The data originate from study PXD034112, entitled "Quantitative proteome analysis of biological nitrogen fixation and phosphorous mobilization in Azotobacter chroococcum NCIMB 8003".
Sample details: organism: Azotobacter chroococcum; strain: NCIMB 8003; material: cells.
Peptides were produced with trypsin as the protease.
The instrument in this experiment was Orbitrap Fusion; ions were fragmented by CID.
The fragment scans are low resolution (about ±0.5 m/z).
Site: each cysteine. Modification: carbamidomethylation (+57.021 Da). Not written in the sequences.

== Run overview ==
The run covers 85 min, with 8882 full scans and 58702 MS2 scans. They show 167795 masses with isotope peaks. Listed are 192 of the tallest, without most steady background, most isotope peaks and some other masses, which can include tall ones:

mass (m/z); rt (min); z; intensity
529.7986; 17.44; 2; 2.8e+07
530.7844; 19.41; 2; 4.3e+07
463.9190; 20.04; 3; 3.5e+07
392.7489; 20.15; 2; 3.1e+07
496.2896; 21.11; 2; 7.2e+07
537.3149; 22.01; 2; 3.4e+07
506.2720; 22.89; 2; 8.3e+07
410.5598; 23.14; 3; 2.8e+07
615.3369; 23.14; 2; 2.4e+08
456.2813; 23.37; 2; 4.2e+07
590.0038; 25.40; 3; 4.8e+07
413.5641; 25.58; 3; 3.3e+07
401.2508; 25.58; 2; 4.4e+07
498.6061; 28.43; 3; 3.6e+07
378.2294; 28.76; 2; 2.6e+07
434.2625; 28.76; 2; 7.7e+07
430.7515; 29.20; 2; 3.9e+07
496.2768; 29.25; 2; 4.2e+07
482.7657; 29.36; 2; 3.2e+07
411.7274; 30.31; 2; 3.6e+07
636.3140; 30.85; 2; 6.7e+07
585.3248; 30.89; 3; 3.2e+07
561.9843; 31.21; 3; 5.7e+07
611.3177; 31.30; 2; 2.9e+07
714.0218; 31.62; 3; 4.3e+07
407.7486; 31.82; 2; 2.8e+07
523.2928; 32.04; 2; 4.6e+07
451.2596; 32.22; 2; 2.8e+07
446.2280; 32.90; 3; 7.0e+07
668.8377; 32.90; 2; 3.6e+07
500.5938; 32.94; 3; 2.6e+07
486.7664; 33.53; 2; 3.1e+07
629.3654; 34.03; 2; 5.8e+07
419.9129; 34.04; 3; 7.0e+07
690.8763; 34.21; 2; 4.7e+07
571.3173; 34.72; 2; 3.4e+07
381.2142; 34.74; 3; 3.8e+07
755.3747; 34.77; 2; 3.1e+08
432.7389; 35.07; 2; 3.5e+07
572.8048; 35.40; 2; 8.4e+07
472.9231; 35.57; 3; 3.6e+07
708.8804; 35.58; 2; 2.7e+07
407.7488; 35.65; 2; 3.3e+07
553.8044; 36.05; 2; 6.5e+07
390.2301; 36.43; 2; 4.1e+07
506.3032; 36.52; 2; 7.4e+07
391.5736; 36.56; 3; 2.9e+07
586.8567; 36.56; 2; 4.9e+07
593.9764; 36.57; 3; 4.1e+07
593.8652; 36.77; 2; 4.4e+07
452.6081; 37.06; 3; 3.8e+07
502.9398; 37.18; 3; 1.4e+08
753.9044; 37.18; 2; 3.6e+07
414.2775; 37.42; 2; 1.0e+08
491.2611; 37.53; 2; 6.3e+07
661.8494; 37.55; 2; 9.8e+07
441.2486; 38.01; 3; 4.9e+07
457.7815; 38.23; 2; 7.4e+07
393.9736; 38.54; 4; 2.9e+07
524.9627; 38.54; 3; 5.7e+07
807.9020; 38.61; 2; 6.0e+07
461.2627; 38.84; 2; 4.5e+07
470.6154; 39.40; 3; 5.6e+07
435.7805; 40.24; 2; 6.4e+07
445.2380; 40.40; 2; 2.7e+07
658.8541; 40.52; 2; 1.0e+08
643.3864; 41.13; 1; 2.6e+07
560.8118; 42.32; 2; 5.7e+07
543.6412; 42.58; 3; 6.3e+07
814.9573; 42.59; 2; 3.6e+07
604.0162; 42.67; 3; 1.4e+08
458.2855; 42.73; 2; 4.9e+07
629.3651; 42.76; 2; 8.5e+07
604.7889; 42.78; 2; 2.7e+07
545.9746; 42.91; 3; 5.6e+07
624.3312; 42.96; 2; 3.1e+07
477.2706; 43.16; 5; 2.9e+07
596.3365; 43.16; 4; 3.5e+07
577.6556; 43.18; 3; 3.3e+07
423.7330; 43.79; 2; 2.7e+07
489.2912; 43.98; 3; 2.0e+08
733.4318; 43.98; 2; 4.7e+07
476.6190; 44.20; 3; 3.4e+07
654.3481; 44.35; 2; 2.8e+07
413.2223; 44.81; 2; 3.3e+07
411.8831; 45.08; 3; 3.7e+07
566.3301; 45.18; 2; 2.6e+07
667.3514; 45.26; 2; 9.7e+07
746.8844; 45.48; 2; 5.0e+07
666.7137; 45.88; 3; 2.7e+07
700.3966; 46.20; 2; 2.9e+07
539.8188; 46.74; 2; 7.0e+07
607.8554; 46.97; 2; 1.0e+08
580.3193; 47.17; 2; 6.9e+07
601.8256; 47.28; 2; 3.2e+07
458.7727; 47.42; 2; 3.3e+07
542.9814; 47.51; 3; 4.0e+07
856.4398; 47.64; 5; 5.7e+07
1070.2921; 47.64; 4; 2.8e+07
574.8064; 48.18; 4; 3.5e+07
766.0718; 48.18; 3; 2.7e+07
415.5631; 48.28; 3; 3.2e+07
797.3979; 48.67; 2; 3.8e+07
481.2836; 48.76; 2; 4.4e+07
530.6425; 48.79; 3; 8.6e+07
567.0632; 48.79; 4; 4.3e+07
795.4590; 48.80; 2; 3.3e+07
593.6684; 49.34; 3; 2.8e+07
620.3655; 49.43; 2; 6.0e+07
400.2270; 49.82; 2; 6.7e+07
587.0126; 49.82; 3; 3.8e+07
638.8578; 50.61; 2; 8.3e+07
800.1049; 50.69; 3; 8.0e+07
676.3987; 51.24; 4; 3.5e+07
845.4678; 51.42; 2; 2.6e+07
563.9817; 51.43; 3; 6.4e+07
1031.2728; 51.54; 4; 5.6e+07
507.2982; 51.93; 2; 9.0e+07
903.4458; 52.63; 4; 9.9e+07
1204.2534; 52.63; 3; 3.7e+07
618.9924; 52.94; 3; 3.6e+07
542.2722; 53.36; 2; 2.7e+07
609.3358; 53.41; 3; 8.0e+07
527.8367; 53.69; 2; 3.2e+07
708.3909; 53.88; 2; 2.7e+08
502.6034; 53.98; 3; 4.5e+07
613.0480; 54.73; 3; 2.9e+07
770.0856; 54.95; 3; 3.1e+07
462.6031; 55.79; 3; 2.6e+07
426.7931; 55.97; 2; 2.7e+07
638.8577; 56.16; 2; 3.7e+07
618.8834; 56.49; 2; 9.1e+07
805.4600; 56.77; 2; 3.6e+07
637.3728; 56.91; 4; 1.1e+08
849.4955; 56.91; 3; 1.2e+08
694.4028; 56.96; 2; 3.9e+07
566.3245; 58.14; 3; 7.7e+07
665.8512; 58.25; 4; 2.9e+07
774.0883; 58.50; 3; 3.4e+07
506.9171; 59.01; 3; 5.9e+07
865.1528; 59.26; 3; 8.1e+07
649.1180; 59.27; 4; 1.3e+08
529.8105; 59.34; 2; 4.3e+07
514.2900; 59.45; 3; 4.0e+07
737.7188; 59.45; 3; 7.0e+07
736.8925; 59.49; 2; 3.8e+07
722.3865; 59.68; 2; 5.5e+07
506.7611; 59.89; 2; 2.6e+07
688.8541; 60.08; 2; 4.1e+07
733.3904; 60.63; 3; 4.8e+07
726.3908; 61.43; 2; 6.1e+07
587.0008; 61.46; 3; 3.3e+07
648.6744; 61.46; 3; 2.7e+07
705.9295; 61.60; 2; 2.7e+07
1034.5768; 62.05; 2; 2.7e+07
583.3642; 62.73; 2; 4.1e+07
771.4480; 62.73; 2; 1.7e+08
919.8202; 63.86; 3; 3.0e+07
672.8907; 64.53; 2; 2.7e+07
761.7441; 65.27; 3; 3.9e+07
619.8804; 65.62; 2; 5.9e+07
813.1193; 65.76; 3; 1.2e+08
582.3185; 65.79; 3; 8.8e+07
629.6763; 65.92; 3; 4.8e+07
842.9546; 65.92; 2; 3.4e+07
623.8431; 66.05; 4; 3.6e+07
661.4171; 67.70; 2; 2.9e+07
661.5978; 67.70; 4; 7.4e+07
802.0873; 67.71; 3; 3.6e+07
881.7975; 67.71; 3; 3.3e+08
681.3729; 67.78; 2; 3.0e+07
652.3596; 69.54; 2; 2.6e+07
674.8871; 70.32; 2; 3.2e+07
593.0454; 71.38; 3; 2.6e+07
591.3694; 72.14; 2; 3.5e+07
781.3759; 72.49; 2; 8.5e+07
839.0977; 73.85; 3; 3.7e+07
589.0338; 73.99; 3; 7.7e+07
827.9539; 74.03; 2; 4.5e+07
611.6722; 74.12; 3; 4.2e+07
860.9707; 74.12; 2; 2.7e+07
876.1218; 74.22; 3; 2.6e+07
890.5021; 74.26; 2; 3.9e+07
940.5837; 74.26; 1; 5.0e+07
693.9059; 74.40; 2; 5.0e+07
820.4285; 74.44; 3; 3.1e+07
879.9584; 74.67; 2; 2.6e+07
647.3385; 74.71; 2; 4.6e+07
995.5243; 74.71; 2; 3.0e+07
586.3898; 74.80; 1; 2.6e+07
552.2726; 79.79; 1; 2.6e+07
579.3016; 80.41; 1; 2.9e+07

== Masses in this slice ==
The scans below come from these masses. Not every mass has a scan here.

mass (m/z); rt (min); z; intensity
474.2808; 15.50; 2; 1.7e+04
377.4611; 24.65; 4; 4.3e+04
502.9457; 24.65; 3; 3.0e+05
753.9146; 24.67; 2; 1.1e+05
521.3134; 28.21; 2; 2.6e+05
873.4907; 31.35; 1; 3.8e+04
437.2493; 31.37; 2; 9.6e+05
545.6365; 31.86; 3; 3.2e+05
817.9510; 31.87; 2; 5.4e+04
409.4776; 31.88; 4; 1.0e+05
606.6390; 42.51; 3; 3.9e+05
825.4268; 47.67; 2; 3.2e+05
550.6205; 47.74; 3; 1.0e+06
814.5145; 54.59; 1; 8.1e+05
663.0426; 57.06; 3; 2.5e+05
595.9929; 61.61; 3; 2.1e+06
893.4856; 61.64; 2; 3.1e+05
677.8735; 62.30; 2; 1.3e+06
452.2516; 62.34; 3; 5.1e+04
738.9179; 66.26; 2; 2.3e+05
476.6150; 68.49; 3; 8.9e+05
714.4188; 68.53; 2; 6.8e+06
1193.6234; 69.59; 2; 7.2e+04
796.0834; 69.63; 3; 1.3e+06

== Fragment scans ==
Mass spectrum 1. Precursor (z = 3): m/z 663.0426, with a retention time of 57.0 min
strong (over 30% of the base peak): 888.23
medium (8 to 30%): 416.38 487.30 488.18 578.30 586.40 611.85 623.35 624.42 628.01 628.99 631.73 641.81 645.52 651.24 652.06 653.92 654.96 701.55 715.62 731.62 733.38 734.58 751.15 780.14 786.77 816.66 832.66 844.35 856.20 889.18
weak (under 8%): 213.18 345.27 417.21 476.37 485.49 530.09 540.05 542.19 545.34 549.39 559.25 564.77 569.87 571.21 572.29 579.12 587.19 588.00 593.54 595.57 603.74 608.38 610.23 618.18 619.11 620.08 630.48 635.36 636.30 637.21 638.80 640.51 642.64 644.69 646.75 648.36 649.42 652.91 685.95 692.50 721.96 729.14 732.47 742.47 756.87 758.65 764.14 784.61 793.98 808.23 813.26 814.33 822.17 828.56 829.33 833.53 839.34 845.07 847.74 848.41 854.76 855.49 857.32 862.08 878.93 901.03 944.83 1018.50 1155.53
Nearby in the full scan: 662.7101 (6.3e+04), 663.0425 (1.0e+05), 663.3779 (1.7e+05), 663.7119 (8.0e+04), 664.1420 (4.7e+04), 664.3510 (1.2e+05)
Peaks accounted for:
| m/z | ion |
|---|---|
| 213.18 | b2 |
| 345.27 | y3 |
| 416.38 | y4 |
| 417.21 | y4 iso1 |
| 487.30 | y5 |
| 578.30 | b11++ |
| 586.40 | y6 |
| 623.35 | y12++ |
| 628.01 | b12++ |
| 701.55 | b13++ |
| 715.62 | y14++ |
| 733.38 | y7 |
| 734.58 | y7 iso1 |
| 742.47 | b7 |
| 751.15 | b14++ |
| 780.14 | y15++ |
| 786.77 | b15++ |
| 832.66 | y8 |
| 833.53 | y8 iso1 |
| 844.35 | y16++ |
| 888.23 | y17++ |
| 1018.50 | y10 |
| 1155.53 | b11 |
Candidates:
1) VLSEELAARGEVFVAAPTK | 99%

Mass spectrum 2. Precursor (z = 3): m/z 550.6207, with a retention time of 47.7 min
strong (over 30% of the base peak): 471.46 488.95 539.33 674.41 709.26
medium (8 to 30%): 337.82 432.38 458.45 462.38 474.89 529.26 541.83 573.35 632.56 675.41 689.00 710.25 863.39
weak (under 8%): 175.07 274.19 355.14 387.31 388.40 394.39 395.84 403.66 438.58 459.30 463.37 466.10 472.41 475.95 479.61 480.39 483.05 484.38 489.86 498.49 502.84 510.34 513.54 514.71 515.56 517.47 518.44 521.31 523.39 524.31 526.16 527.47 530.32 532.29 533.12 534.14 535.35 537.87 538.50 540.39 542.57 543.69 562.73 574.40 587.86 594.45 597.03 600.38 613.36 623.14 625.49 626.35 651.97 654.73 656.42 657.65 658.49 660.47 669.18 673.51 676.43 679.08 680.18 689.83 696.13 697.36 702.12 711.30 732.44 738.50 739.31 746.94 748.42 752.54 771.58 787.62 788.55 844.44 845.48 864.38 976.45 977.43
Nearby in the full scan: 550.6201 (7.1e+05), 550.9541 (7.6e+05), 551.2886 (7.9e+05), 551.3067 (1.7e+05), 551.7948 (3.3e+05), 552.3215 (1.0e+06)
Peaks accounted for:
| m/z | ion |
|---|---|
| 274.19 | y2 |
| 337.82 | y6++ |
| 355.14 | b8++ |
| 387.31 | y3 |
| 388.40 | y3 iso1 |
| 403.66 | b9++ |
| 432.38 | b10++ |
| 458.45 | y4 |
| 459.30 | y4 iso1 |
| 462.38 | y9-H2O++ |
| 471.46 | y9++ |
| 488.95 | b11++ |
| 523.39 | b6 |
| 539.33 | b12++ |
| 573.35 | y5 |
| 574.40 | y5 iso1 |
| 632.56 | b14++ |
| 674.41 | y6 |
| 675.41 | y6 iso1 |
| 689.00 | b15++ |
| 709.26 | b8 |
| 710.25 | b8 iso1 |
| 738.50 | b16++ |
| 787.62 | y7 |
| 788.55 | y7 iso1 |
| 844.44 | y8 |
| 863.39 | b10 |
| 864.38 | b10 iso1 |
| 976.45 | b11 |
| 977.43 | b11 iso1 |
Candidates:
1) DAGHAAGEPGITDALVR | 99%

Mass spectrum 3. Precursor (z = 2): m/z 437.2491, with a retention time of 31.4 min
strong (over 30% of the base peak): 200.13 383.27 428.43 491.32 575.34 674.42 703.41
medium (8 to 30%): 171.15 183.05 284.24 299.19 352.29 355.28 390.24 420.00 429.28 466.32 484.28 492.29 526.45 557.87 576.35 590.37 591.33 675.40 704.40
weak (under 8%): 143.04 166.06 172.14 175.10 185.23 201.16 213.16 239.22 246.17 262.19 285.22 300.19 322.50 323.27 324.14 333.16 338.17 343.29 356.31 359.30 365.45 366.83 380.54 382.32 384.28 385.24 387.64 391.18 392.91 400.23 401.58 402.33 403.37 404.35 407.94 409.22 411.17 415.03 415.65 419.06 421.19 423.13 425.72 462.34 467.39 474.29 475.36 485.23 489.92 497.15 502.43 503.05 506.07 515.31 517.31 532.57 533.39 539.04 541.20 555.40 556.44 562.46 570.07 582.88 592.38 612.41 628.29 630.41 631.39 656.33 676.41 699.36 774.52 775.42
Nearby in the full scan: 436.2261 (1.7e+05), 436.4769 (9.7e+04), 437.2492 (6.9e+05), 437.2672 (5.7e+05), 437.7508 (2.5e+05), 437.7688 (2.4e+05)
Peaks accounted for:
| m/z | ion |
|---|---|
| 183.05 | b2-NH3 |
| 200.13 | b2 |
| 246.17 | y2 |
| 299.19 | b3 |
| 359.30 | y3 |
| 382.32 | b4-H2O |
| 383.27 | b4-NH3 |
| 384.28 | b4-NH3 iso1 |
| 400.23 | b4 |
| 428.43 | parent-H2O++ |
| 474.29 | y4 |
| 475.36 | y4 iso1 |
| 515.31 | b5 |
| 575.34 | y5 |
| 576.35 | y5 iso1 |
| 674.42 | y6 |
| 675.40 | y6 iso1 |
Candidates:
1) AQVTDLAR | 85%
2) AQVTDIAR | 10%
Mass alone cannot separate the I and L versions.

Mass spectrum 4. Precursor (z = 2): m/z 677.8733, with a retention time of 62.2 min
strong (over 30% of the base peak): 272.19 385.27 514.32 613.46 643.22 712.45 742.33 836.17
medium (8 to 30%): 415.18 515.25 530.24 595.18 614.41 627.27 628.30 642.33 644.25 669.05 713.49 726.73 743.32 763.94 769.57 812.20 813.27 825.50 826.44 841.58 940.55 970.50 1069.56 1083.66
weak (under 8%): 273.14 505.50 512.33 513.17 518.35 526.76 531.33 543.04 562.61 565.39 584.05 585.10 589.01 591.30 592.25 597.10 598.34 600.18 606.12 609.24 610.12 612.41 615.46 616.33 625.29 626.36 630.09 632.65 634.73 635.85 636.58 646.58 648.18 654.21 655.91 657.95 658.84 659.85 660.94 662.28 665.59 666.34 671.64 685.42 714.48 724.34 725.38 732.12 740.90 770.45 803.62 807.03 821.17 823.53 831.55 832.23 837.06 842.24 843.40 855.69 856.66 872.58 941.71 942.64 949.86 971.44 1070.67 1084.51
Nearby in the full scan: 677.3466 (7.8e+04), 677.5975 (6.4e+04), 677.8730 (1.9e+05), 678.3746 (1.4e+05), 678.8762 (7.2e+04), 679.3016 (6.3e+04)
Peaks accounted for:
| m/z | ion |
|---|---|
| 272.19 | y2 |
| 385.27 | y3 |
| 415.18 | b4 |
| 514.32 | y4 |
| 515.25 | y4 iso1 |
| 530.24 | b5 |
| 531.33 | b5 iso1 |
| 613.46 | y5 |
| 614.41 | y5 iso1 |
| 625.29 | b6-H2O |
| 628.30 | y11++ |
| 643.22 | b6 |
| 644.25 | b6 iso1 |
| 669.05 | parent-H2O++ |
| 712.45 | y6 |
| 713.49 | y6 iso1 |
| 724.34 | b7-H2O |
| 742.33 | b7 |
| 743.32 | b7 iso1 |
| 823.53 | b8-H2O |
| 825.50 | y7 |
| 826.44 | y7 iso1 |
| 841.58 | b8 |
| 940.55 | y8 |
| 941.71 | y8 iso1 |
| 970.50 | b9 |
| 971.44 | b9 iso1 |
| 1069.56 | y9 |
| 1070.67 | y9 iso1 |
| 1083.66 | b10 |
| 1084.51 | b10 iso1 |
Candidates:
1) VGEEDLVVEIPR | 99%

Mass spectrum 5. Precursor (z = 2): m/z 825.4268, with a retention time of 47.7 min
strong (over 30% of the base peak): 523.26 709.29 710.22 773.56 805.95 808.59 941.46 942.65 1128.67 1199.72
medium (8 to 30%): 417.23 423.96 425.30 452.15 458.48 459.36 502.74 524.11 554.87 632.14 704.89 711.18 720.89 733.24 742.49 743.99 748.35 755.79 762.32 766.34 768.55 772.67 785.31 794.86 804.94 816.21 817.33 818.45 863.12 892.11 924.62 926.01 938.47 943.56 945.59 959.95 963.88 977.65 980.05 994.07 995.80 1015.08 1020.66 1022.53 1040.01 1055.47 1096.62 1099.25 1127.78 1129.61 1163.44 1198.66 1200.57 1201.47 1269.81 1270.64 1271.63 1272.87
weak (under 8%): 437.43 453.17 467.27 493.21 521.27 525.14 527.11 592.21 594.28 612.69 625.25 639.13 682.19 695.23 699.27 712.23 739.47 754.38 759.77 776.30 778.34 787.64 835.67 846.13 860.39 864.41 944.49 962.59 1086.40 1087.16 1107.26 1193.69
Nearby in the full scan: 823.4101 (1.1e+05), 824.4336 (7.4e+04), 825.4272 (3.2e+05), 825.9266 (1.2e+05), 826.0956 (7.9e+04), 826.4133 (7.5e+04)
The same neutral mass as scan 2, at another charge and at about the same time. The peaks in common include that scan's b6, b8, y4 and y7.
Peaks accounted for:
| m/z | ion |
|---|---|
| 452.15 | b5 |
| 458.48 | y4 |
| 523.26 | b6 |
| 709.29 | b8 |
| 778.34 | a9 |
| 787.64 | y7 |
| 941.46 | y9 |
| 1127.78 | y11 |
| 1198.66 | y12 |
| 1269.81 | y13 |
| 1270.64 | y13 iso1 |
Candidates:
1) DAGHAAGEPGITDALVR | 99%

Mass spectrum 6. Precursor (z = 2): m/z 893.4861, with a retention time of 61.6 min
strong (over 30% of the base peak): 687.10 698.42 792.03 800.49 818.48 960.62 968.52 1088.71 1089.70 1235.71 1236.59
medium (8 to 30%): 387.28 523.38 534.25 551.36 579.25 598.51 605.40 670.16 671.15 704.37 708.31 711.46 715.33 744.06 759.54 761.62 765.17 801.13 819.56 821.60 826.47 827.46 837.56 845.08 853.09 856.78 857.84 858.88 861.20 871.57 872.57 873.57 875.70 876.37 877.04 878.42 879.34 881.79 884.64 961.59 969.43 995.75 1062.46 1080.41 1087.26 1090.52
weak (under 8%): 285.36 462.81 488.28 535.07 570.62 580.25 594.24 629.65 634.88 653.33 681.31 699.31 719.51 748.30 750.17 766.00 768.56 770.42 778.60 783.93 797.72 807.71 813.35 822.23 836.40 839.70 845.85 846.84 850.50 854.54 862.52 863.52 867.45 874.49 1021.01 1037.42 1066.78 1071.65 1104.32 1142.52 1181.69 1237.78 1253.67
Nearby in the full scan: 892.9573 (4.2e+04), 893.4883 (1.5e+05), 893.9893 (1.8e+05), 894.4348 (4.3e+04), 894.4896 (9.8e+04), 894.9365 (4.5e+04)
Peaks accounted for:
| m/z | ion |
|---|---|
| 387.28 | y3 |
| 523.38 | a5 |
| 534.25 | b5-NH3 |
| 551.36 | b5 |
| 605.40 | y5 |
| 681.31 | b6-NH3 |
| 687.10 | y13++ |
| 698.42 | b6 |
| 699.31 | b6 iso1 |
| 704.37 | y6 |
| 744.06 | y14++ |
| 761.62 | y7 |
| 800.49 | y15++ |
| 818.48 | y8 |
| 819.56 | y8 iso1 |
| 826.47 | b7 |
| 827.46 | b7 iso1 |
| 884.64 | parent-H2O++ |
| 960.62 | y10 |
| 961.59 | y10 iso1 |
| 968.52 | b9 |
| 969.43 | b9 iso1 |
| 1071.65 | y11-NH3 |
| 1088.71 | y11 |
| 1089.70 | y11 iso1 |
| 1181.69 | b12 |
| 1235.71 | y12 |
| 1236.59 | y12 iso1 |
Candidates:
1) ADINHFQAAGGVAFLVR | 99%

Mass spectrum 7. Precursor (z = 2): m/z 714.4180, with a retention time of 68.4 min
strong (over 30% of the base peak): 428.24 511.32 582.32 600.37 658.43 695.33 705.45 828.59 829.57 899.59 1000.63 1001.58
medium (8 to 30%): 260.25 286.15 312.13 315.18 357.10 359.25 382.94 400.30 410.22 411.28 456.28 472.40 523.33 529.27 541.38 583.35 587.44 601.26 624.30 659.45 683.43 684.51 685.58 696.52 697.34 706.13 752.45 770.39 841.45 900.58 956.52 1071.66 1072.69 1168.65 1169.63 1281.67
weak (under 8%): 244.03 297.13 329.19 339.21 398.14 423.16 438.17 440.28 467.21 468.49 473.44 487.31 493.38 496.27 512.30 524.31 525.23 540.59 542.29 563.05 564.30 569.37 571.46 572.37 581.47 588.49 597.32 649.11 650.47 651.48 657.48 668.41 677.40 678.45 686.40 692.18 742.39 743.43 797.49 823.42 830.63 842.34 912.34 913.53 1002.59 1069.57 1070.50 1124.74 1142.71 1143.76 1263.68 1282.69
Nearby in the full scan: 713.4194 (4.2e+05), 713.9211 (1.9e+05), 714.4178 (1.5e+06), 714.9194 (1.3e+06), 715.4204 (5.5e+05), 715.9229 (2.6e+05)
Peaks accounted for:
| m/z | ion |
|---|---|
| 260.25 | y2 |
| 286.15 | b3 |
| 329.19 | a4 |
| 339.21 | b4-H2O |
| 357.10 | b4 |
| 359.25 | y3 |
| 400.30 | a5 |
| 410.22 | b5-H2O |
| 428.24 | b5 |
| 472.40 | y4 |
| 473.44 | y4 iso1 |
| 511.32 | b6-H2O |
| 529.27 | b6 |
| 569.37 | y5-H2O |
| 582.32 | b7-H2O |
| 583.35 | b7-H2O iso1 |
| 587.44 | y5 |
| 588.49 | y5 iso1 |
| 600.37 | b7 |
| 601.26 | b7 iso1 |
| 658.43 | y6 |
| 659.45 | y6 iso1 |
| 695.33 | b8-H2O |
| 696.52 | b8-H2O iso1 |
| 705.45 | parent-H2O++ |
| 742.39 | a9 |
| 752.45 | b9-H2O |
| 770.39 | b9 |
| 823.42 | b10-H2O |
| 828.59 | y8 |
| 829.57 | y8 iso1 |
| 841.45 | b10 |
| 842.34 | b10 iso1 |
| 899.59 | y9 |
| 900.58 | y9 iso1 |
| 956.52 | b11 |
| 1000.63 | y10 |
| 1001.58 | y10 iso1 |
| 1069.57 | b12 |
| 1070.50 | b12 iso1 |
| 1071.66 | y11 |
| 1072.69 | y11 iso1 |
| 1124.74 | y12-H2O |
| 1142.71 | y12 |
| 1143.76 | y12 iso1 |
| 1168.65 | b13 |
| 1169.63 | b13 iso1 |
| 1263.68 | b14-H2O |
| 1281.67 | b14 |
| 1282.69 | b14 iso1 |
Candidates:
1) IGDAATALGADLVLK | 99%

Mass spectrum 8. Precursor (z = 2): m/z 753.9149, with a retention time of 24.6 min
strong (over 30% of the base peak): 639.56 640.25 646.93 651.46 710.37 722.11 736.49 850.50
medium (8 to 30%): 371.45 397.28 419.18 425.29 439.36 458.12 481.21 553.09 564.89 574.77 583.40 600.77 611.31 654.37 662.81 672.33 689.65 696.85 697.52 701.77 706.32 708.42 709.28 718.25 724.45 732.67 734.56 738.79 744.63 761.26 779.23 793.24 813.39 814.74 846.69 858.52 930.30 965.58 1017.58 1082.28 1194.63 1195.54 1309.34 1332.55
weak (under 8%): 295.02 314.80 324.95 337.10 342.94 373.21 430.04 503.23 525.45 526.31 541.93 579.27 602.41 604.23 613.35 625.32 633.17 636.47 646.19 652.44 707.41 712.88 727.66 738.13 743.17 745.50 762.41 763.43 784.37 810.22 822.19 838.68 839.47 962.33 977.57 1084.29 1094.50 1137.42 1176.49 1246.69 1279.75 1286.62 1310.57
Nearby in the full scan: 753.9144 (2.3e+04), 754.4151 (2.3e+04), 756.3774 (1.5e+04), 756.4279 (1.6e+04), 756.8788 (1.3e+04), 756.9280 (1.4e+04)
Peaks accounted for:
| m/z | ion |
|---|---|
| 397.28 | b4-NH3 |
| 425.29 | y3 |
| 525.45 | b5-NH3 |
| 651.46 | y5 |
| 652.44 | y5 iso1 |
| 654.37 | y11++ |
| 710.37 | b7-H2O |
| 779.23 | y6 |
| 850.50 | y7 |
| 965.58 | y8 |
| 1176.49 | y10-H2O |
| 1194.63 | y10 |
| 1332.55 | b12 |
Candidates:
1) AKLTQDAQPEHLR | 98%

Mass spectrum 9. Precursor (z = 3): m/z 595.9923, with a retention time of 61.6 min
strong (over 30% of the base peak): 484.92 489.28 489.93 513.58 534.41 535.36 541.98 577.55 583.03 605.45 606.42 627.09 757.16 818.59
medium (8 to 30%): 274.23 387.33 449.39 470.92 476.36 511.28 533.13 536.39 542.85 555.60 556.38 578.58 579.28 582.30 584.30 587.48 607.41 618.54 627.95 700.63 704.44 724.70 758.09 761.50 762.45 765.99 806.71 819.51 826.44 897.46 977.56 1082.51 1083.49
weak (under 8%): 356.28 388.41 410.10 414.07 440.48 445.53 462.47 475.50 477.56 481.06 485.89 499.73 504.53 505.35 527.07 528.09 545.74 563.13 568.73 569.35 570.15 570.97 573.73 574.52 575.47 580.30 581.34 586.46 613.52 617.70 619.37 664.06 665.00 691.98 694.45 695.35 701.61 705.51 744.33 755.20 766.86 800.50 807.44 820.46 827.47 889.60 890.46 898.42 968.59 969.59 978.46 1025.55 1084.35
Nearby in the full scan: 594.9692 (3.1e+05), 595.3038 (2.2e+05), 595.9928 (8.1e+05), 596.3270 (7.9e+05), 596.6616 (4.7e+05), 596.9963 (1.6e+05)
The same neutral mass as scan 6, in a different charge state and at about the same time. Recurring here: scan 6's b7, b9, y3, y5, y6, y7 and y8.
Peaks accounted for:
| m/z | ion |
|---|---|
| 274.23 | y2 |
| 387.33 | y3 |
| 388.41 | y3 iso1 |
| 449.39 | b8++ |
| 484.92 | b9++ |
| 513.58 | b10++ |
| 534.41 | y4 |
| 535.36 | y4 iso1 |
| 541.98 | b11++ |
| 582.30 | b12-H2O++ |
| 587.48 | y5-H2O |
| 605.45 | y5 |
| 606.42 | y5 iso1 |
| 618.54 | y12++ |
| 627.09 | b13++ |
| 700.63 | b14++ |
| 704.44 | y6 |
| 705.51 | y6 iso1 |
| 757.16 | b15++ |
| 761.50 | y7 |
| 806.71 | b16++ |
| 818.59 | y8 |
| 819.51 | y8 iso1 |
| 826.44 | b7 |
| 827.47 | b7 iso1 |
| 889.60 | y9 |
| 897.46 | b8 |
| 898.42 | b8 iso1 |
| 968.59 | b9 |
| 969.59 | b9 iso1 |
| 1025.55 | b10 |
| 1082.51 | b11 |
| 1083.49 | b11 iso1 |
Candidates:
1) ADINHFQAAGGVAFLVR | 99%

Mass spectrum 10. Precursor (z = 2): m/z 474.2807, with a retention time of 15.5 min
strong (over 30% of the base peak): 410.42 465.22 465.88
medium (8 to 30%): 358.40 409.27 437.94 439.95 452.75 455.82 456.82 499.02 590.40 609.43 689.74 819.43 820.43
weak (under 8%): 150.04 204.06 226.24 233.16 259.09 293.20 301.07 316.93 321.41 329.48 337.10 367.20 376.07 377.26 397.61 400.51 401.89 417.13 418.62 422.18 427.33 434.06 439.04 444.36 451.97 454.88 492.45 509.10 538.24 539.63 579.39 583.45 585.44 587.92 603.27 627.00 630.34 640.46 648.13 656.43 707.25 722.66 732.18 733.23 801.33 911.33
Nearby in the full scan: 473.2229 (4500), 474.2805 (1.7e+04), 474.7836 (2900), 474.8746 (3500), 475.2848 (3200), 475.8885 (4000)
Peaks accounted for:
| m/z | ion |
|---|---|
| 226.24 | b2 |
| 409.27 | y3 |
| 410.42 | b4 or y7++ |
| 465.22 | parent-H2O++ |
| 609.43 | y5 |
| 819.43 | y7 |
| 820.43 | y7 iso1 |
Candidates:
1) KPLAEHPR | 90%

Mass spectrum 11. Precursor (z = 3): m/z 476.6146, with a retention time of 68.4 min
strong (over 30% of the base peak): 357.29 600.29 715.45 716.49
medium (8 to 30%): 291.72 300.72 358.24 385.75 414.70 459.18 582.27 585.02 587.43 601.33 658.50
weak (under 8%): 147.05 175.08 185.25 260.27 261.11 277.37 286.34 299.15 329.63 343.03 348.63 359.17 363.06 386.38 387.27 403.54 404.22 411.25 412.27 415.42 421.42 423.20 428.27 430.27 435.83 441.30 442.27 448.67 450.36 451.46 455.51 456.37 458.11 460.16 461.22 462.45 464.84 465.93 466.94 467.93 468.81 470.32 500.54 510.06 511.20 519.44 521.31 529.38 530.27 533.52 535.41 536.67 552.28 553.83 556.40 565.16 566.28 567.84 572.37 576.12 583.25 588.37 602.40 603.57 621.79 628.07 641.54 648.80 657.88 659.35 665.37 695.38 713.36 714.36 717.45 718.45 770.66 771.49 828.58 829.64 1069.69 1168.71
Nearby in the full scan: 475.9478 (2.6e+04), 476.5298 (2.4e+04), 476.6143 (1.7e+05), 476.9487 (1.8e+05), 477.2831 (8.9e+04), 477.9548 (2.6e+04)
The same neutral mass as scan 7, at another charge and at about the same time. Shared peaks include scan 7's b5, b6, b7, b13, y2, y5, y6 and y8.
Peaks accounted for:
| m/z | ion |
|---|---|
| 147.05 | y1 |
| 260.27 | y2 |
| 286.34 | b3 |
| 291.72 | b7-H2O++ |
| 300.72 | b7++ |
| 357.29 | b8++ or b4 |
| 385.75 | b9++ |
| 414.70 | y8++ |
| 421.42 | b10++ |
| 428.27 | b5 |
| 450.36 | y9++ |
| 529.38 | b6 |
| 535.41 | b12++ |
| 582.27 | b7-H2O |
| 583.25 | b7-H2O iso1 |
| 585.02 | b13++ |
| 587.43 | y5 |
| 588.37 | y5 iso1 |
| 600.29 | b7 |
| 601.33 | b7 iso1 |
| 657.88 | y14++ |
| 658.50 | y6 |
| 659.35 | y6 iso1 |
| 713.36 | b8 |
| 715.45 | y7 |
| 716.49 | y7 iso1 |
| 828.58 | y8 |
| 829.64 | y8 iso1 |
| 1168.71 | b13 |
Candidates:
1) IGDAATALGADLVLK | 99%

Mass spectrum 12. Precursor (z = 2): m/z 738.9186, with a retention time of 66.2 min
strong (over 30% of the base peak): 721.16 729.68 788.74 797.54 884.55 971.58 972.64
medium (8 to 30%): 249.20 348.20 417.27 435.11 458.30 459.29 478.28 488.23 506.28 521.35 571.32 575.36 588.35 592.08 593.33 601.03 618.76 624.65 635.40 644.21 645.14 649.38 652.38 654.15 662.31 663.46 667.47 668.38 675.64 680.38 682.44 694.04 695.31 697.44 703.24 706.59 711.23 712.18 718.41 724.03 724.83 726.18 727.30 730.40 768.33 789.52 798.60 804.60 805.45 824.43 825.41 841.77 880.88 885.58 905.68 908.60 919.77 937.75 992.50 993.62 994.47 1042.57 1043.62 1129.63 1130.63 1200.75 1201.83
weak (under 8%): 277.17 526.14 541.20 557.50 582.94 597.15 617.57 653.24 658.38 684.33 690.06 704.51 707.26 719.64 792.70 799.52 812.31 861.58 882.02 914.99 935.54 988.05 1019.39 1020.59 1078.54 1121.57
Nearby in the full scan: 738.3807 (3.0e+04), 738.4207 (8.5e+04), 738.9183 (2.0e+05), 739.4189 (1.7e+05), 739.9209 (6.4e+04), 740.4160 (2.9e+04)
Peaks accounted for:
| m/z | ion |
|---|---|
| 249.20 | a2 |
| 277.17 | b2 |
| 348.20 | b3 |
| 417.27 | b4-H2O |
| 435.11 | b4 |
| 458.30 | y4 |
| 478.28 | a5 |
| 488.23 | b5-H2O |
| 506.28 | b5 |
| 575.36 | b6-H2O |
| 593.33 | b6 |
| 601.03 | y12++ |
| 662.31 | b7-H2O |
| 663.46 | b7-H2O iso1 |
| 680.38 | b7 |
| 682.44 | y6-H2O or y13++ |
| 729.68 | parent-H2O++ |
| 797.54 | y7 |
| 798.60 | y7 iso1 |
| 884.55 | y8 |
| 885.58 | y8 iso1 |
| 971.58 | y9 |
| 972.64 | y9 iso1 |
| 1019.39 | b10 |
| 1042.57 | y10 |
| 1043.62 | y10 iso1 |
| 1129.63 | y11 |
| 1130.63 | y11 iso1 |
| 1200.75 | y12 |
| 1201.83 | y12 iso1 |
Candidates:
1) LYASASSPLEGLIR | 99%

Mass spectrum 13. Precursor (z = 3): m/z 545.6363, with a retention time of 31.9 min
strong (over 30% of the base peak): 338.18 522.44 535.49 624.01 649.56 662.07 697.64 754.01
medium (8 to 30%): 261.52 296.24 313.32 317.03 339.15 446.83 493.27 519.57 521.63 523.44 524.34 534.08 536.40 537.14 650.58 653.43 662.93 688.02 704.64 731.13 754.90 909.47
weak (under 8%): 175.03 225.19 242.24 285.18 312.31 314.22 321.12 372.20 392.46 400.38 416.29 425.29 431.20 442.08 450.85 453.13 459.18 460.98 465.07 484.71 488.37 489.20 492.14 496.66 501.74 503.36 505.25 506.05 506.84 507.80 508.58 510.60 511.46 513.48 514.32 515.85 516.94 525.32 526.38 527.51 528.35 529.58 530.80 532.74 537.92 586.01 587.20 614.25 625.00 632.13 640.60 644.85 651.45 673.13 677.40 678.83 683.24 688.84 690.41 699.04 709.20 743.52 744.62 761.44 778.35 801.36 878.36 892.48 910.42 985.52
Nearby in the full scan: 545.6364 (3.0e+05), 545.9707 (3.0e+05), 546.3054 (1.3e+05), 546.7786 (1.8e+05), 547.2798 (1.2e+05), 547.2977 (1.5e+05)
Peaks accounted for:
| m/z | ion |
|---|---|
| 242.24 | b2 |
| 296.24 | b3-NH3 |
| 312.31 | y2 |
| 313.32 | b3 |
| 425.29 | y3 |
| 446.83 | y8++ |
| 493.27 | b10++ |
| 522.44 | y4 |
| 523.44 | y4 iso1 |
| 662.07 | y12++ |
| 697.64 | y13++ |
| 731.13 | b14++ |
| 743.52 | b7 |
| 744.62 | b7 iso1 |
| 754.01 | y14++ |
| 892.48 | y8 |
| 985.52 | b10 |
Candidates:
1) KIAPGFEGGQQPLHR | 99%

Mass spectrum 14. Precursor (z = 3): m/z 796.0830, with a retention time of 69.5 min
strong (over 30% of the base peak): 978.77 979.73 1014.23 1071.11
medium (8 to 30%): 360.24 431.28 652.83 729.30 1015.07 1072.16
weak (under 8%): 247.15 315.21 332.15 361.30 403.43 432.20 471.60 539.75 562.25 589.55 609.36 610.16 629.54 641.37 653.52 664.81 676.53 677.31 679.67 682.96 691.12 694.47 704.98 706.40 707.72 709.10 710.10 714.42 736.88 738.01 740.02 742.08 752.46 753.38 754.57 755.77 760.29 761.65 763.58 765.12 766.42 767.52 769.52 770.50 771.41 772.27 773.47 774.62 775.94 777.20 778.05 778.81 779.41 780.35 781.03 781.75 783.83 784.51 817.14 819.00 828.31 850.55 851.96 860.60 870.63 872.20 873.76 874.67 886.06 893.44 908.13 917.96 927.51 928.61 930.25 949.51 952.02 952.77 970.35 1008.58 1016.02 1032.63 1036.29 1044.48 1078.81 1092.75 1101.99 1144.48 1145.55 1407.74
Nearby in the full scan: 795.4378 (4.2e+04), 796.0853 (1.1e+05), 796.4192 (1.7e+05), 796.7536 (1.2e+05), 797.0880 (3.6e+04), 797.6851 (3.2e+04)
Peaks accounted for:
| m/z | ion |
|---|---|
| 247.15 | b2 |
| 332.15 | a3 |
| 360.24 | b3 |
| 431.28 | b4 |
| 432.20 | b4 iso1 |
| 641.37 | b6 |
| 652.83 | y17+++ |
| 773.47 | y13++ |
| 817.14 | y14++ |
| 873.76 | y15++ |
| 930.25 | y16++ |
| 978.77 | y17++ |
| 1014.23 | y18++ |
Candidates:
1) VFIAPLLSESTASENHESIWR | 99%

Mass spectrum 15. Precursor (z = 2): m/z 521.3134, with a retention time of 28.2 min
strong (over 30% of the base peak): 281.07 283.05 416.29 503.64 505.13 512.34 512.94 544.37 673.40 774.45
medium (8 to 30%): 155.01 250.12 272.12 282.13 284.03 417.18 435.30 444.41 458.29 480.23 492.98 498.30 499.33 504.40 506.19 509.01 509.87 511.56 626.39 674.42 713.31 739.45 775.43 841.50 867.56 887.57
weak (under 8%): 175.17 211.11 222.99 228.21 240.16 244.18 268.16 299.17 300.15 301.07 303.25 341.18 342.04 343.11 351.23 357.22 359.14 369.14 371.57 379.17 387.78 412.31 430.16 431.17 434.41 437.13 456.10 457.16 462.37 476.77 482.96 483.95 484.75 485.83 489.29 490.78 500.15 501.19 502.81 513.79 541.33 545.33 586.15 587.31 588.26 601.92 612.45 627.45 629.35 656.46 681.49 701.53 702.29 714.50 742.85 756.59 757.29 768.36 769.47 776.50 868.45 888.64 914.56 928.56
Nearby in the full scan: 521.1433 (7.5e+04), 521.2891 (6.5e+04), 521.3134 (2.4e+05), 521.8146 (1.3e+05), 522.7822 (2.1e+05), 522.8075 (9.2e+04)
Peaks accounted for:
| m/z | ion |
|---|---|
| 155.01 | b2 |
| 175.17 | y1 |
| 240.16 | a3 |
| 250.12 | b3-H2O |
| 268.16 | b3 |
| 303.25 | y2 |
| 351.23 | b4-H2O |
| 369.14 | b4 |
| 416.29 | y3 |
| 435.30 | y7-H2O++ |
| 444.41 | y7++ |
| 480.23 | b5-H2O |
| 492.98 | y8++ |
| 498.30 | b5 |
| 512.34 | parent-H2O++ |
| 544.37 | y4 |
| 545.33 | y4 iso1 |
| 626.39 | b6 |
| 627.45 | b6 iso1 |
| 673.40 | y5 |
| 674.42 | y5 iso1 |
| 739.45 | b7 |
| 774.45 | y6 |
| 775.43 | y6 iso1 |
| 867.56 | b8 |
| 868.45 | b8 iso1 |
| 887.57 | y7 |
| 888.64 | y7 iso1 |
Candidates:
1) GPLTEKLQR | 99%

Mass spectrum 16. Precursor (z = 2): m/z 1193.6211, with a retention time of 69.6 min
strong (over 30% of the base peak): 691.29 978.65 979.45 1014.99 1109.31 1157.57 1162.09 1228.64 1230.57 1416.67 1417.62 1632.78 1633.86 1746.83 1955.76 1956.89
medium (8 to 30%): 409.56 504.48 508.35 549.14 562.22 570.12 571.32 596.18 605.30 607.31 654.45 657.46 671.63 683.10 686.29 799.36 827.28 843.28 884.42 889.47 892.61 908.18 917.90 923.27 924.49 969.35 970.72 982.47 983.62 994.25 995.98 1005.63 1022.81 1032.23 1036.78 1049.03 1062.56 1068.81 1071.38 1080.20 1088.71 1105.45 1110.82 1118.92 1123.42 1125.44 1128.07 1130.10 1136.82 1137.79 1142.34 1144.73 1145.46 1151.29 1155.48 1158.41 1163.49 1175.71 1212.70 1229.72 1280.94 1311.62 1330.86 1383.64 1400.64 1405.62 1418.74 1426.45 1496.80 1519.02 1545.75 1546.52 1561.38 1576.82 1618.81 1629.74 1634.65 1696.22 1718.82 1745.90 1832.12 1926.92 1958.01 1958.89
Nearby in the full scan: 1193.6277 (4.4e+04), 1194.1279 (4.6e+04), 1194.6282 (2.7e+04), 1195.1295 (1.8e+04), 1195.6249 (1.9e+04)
Peaks accounted for:
| m/z | ion |
|---|---|
| 924.49 | y7-NH3 |
| 970.72 | b9 |
| 978.65 | y17++ |
| 1157.57 | y9 |
| 1158.41 | y9 iso1 |
| 1228.64 | y10 |
| 1311.62 | y11-H2O |
| 1416.67 | y12 |
| 1545.75 | y13 |
| 1632.78 | y14 |
| 1633.86 | y14 iso1 |
| 1745.90 | y15 |
Candidates:
1) VFIAPLLSESTASENHESIWR | 90%

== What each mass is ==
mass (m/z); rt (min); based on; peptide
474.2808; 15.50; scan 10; KPLAEHPR
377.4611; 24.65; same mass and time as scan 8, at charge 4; AKLTQDAQPEHLR
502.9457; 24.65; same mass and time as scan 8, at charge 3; AKLTQDAQPEHLR
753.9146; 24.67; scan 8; AKLTQDAQPEHLR
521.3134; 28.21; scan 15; GPLTEKLQR
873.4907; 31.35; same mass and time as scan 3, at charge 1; AQVTDLAR
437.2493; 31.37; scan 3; AQVTDLAR
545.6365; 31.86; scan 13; KIAPGFEGGQQPLHR
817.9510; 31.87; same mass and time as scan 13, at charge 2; KIAPGFEGGQQPLHR
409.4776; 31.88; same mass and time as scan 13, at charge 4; KIAPGFEGGQQPLHR
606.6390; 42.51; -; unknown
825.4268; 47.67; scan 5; DAGHAAGEPGITDALVR
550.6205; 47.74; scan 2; DAGHAAGEPGITDALVR
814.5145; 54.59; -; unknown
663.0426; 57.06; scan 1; VLSEELAARGEVFVAAPTK
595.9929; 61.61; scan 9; ADINHFQAAGGVAFLVR
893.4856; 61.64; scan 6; ADINHFQAAGGVAFLVR
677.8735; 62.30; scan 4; VGEEDLVVEIPR
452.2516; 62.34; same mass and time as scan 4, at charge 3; VGEEDLVVEIPR
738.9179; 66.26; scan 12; LYASASSPLEGLIR
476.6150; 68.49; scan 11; IGDAATALGADLVLK
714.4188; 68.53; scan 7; IGDAATALGADLVLK
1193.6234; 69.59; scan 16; VFIAPLLSESTASENHESIWR
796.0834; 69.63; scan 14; VFIAPLLSESTASENHESIWR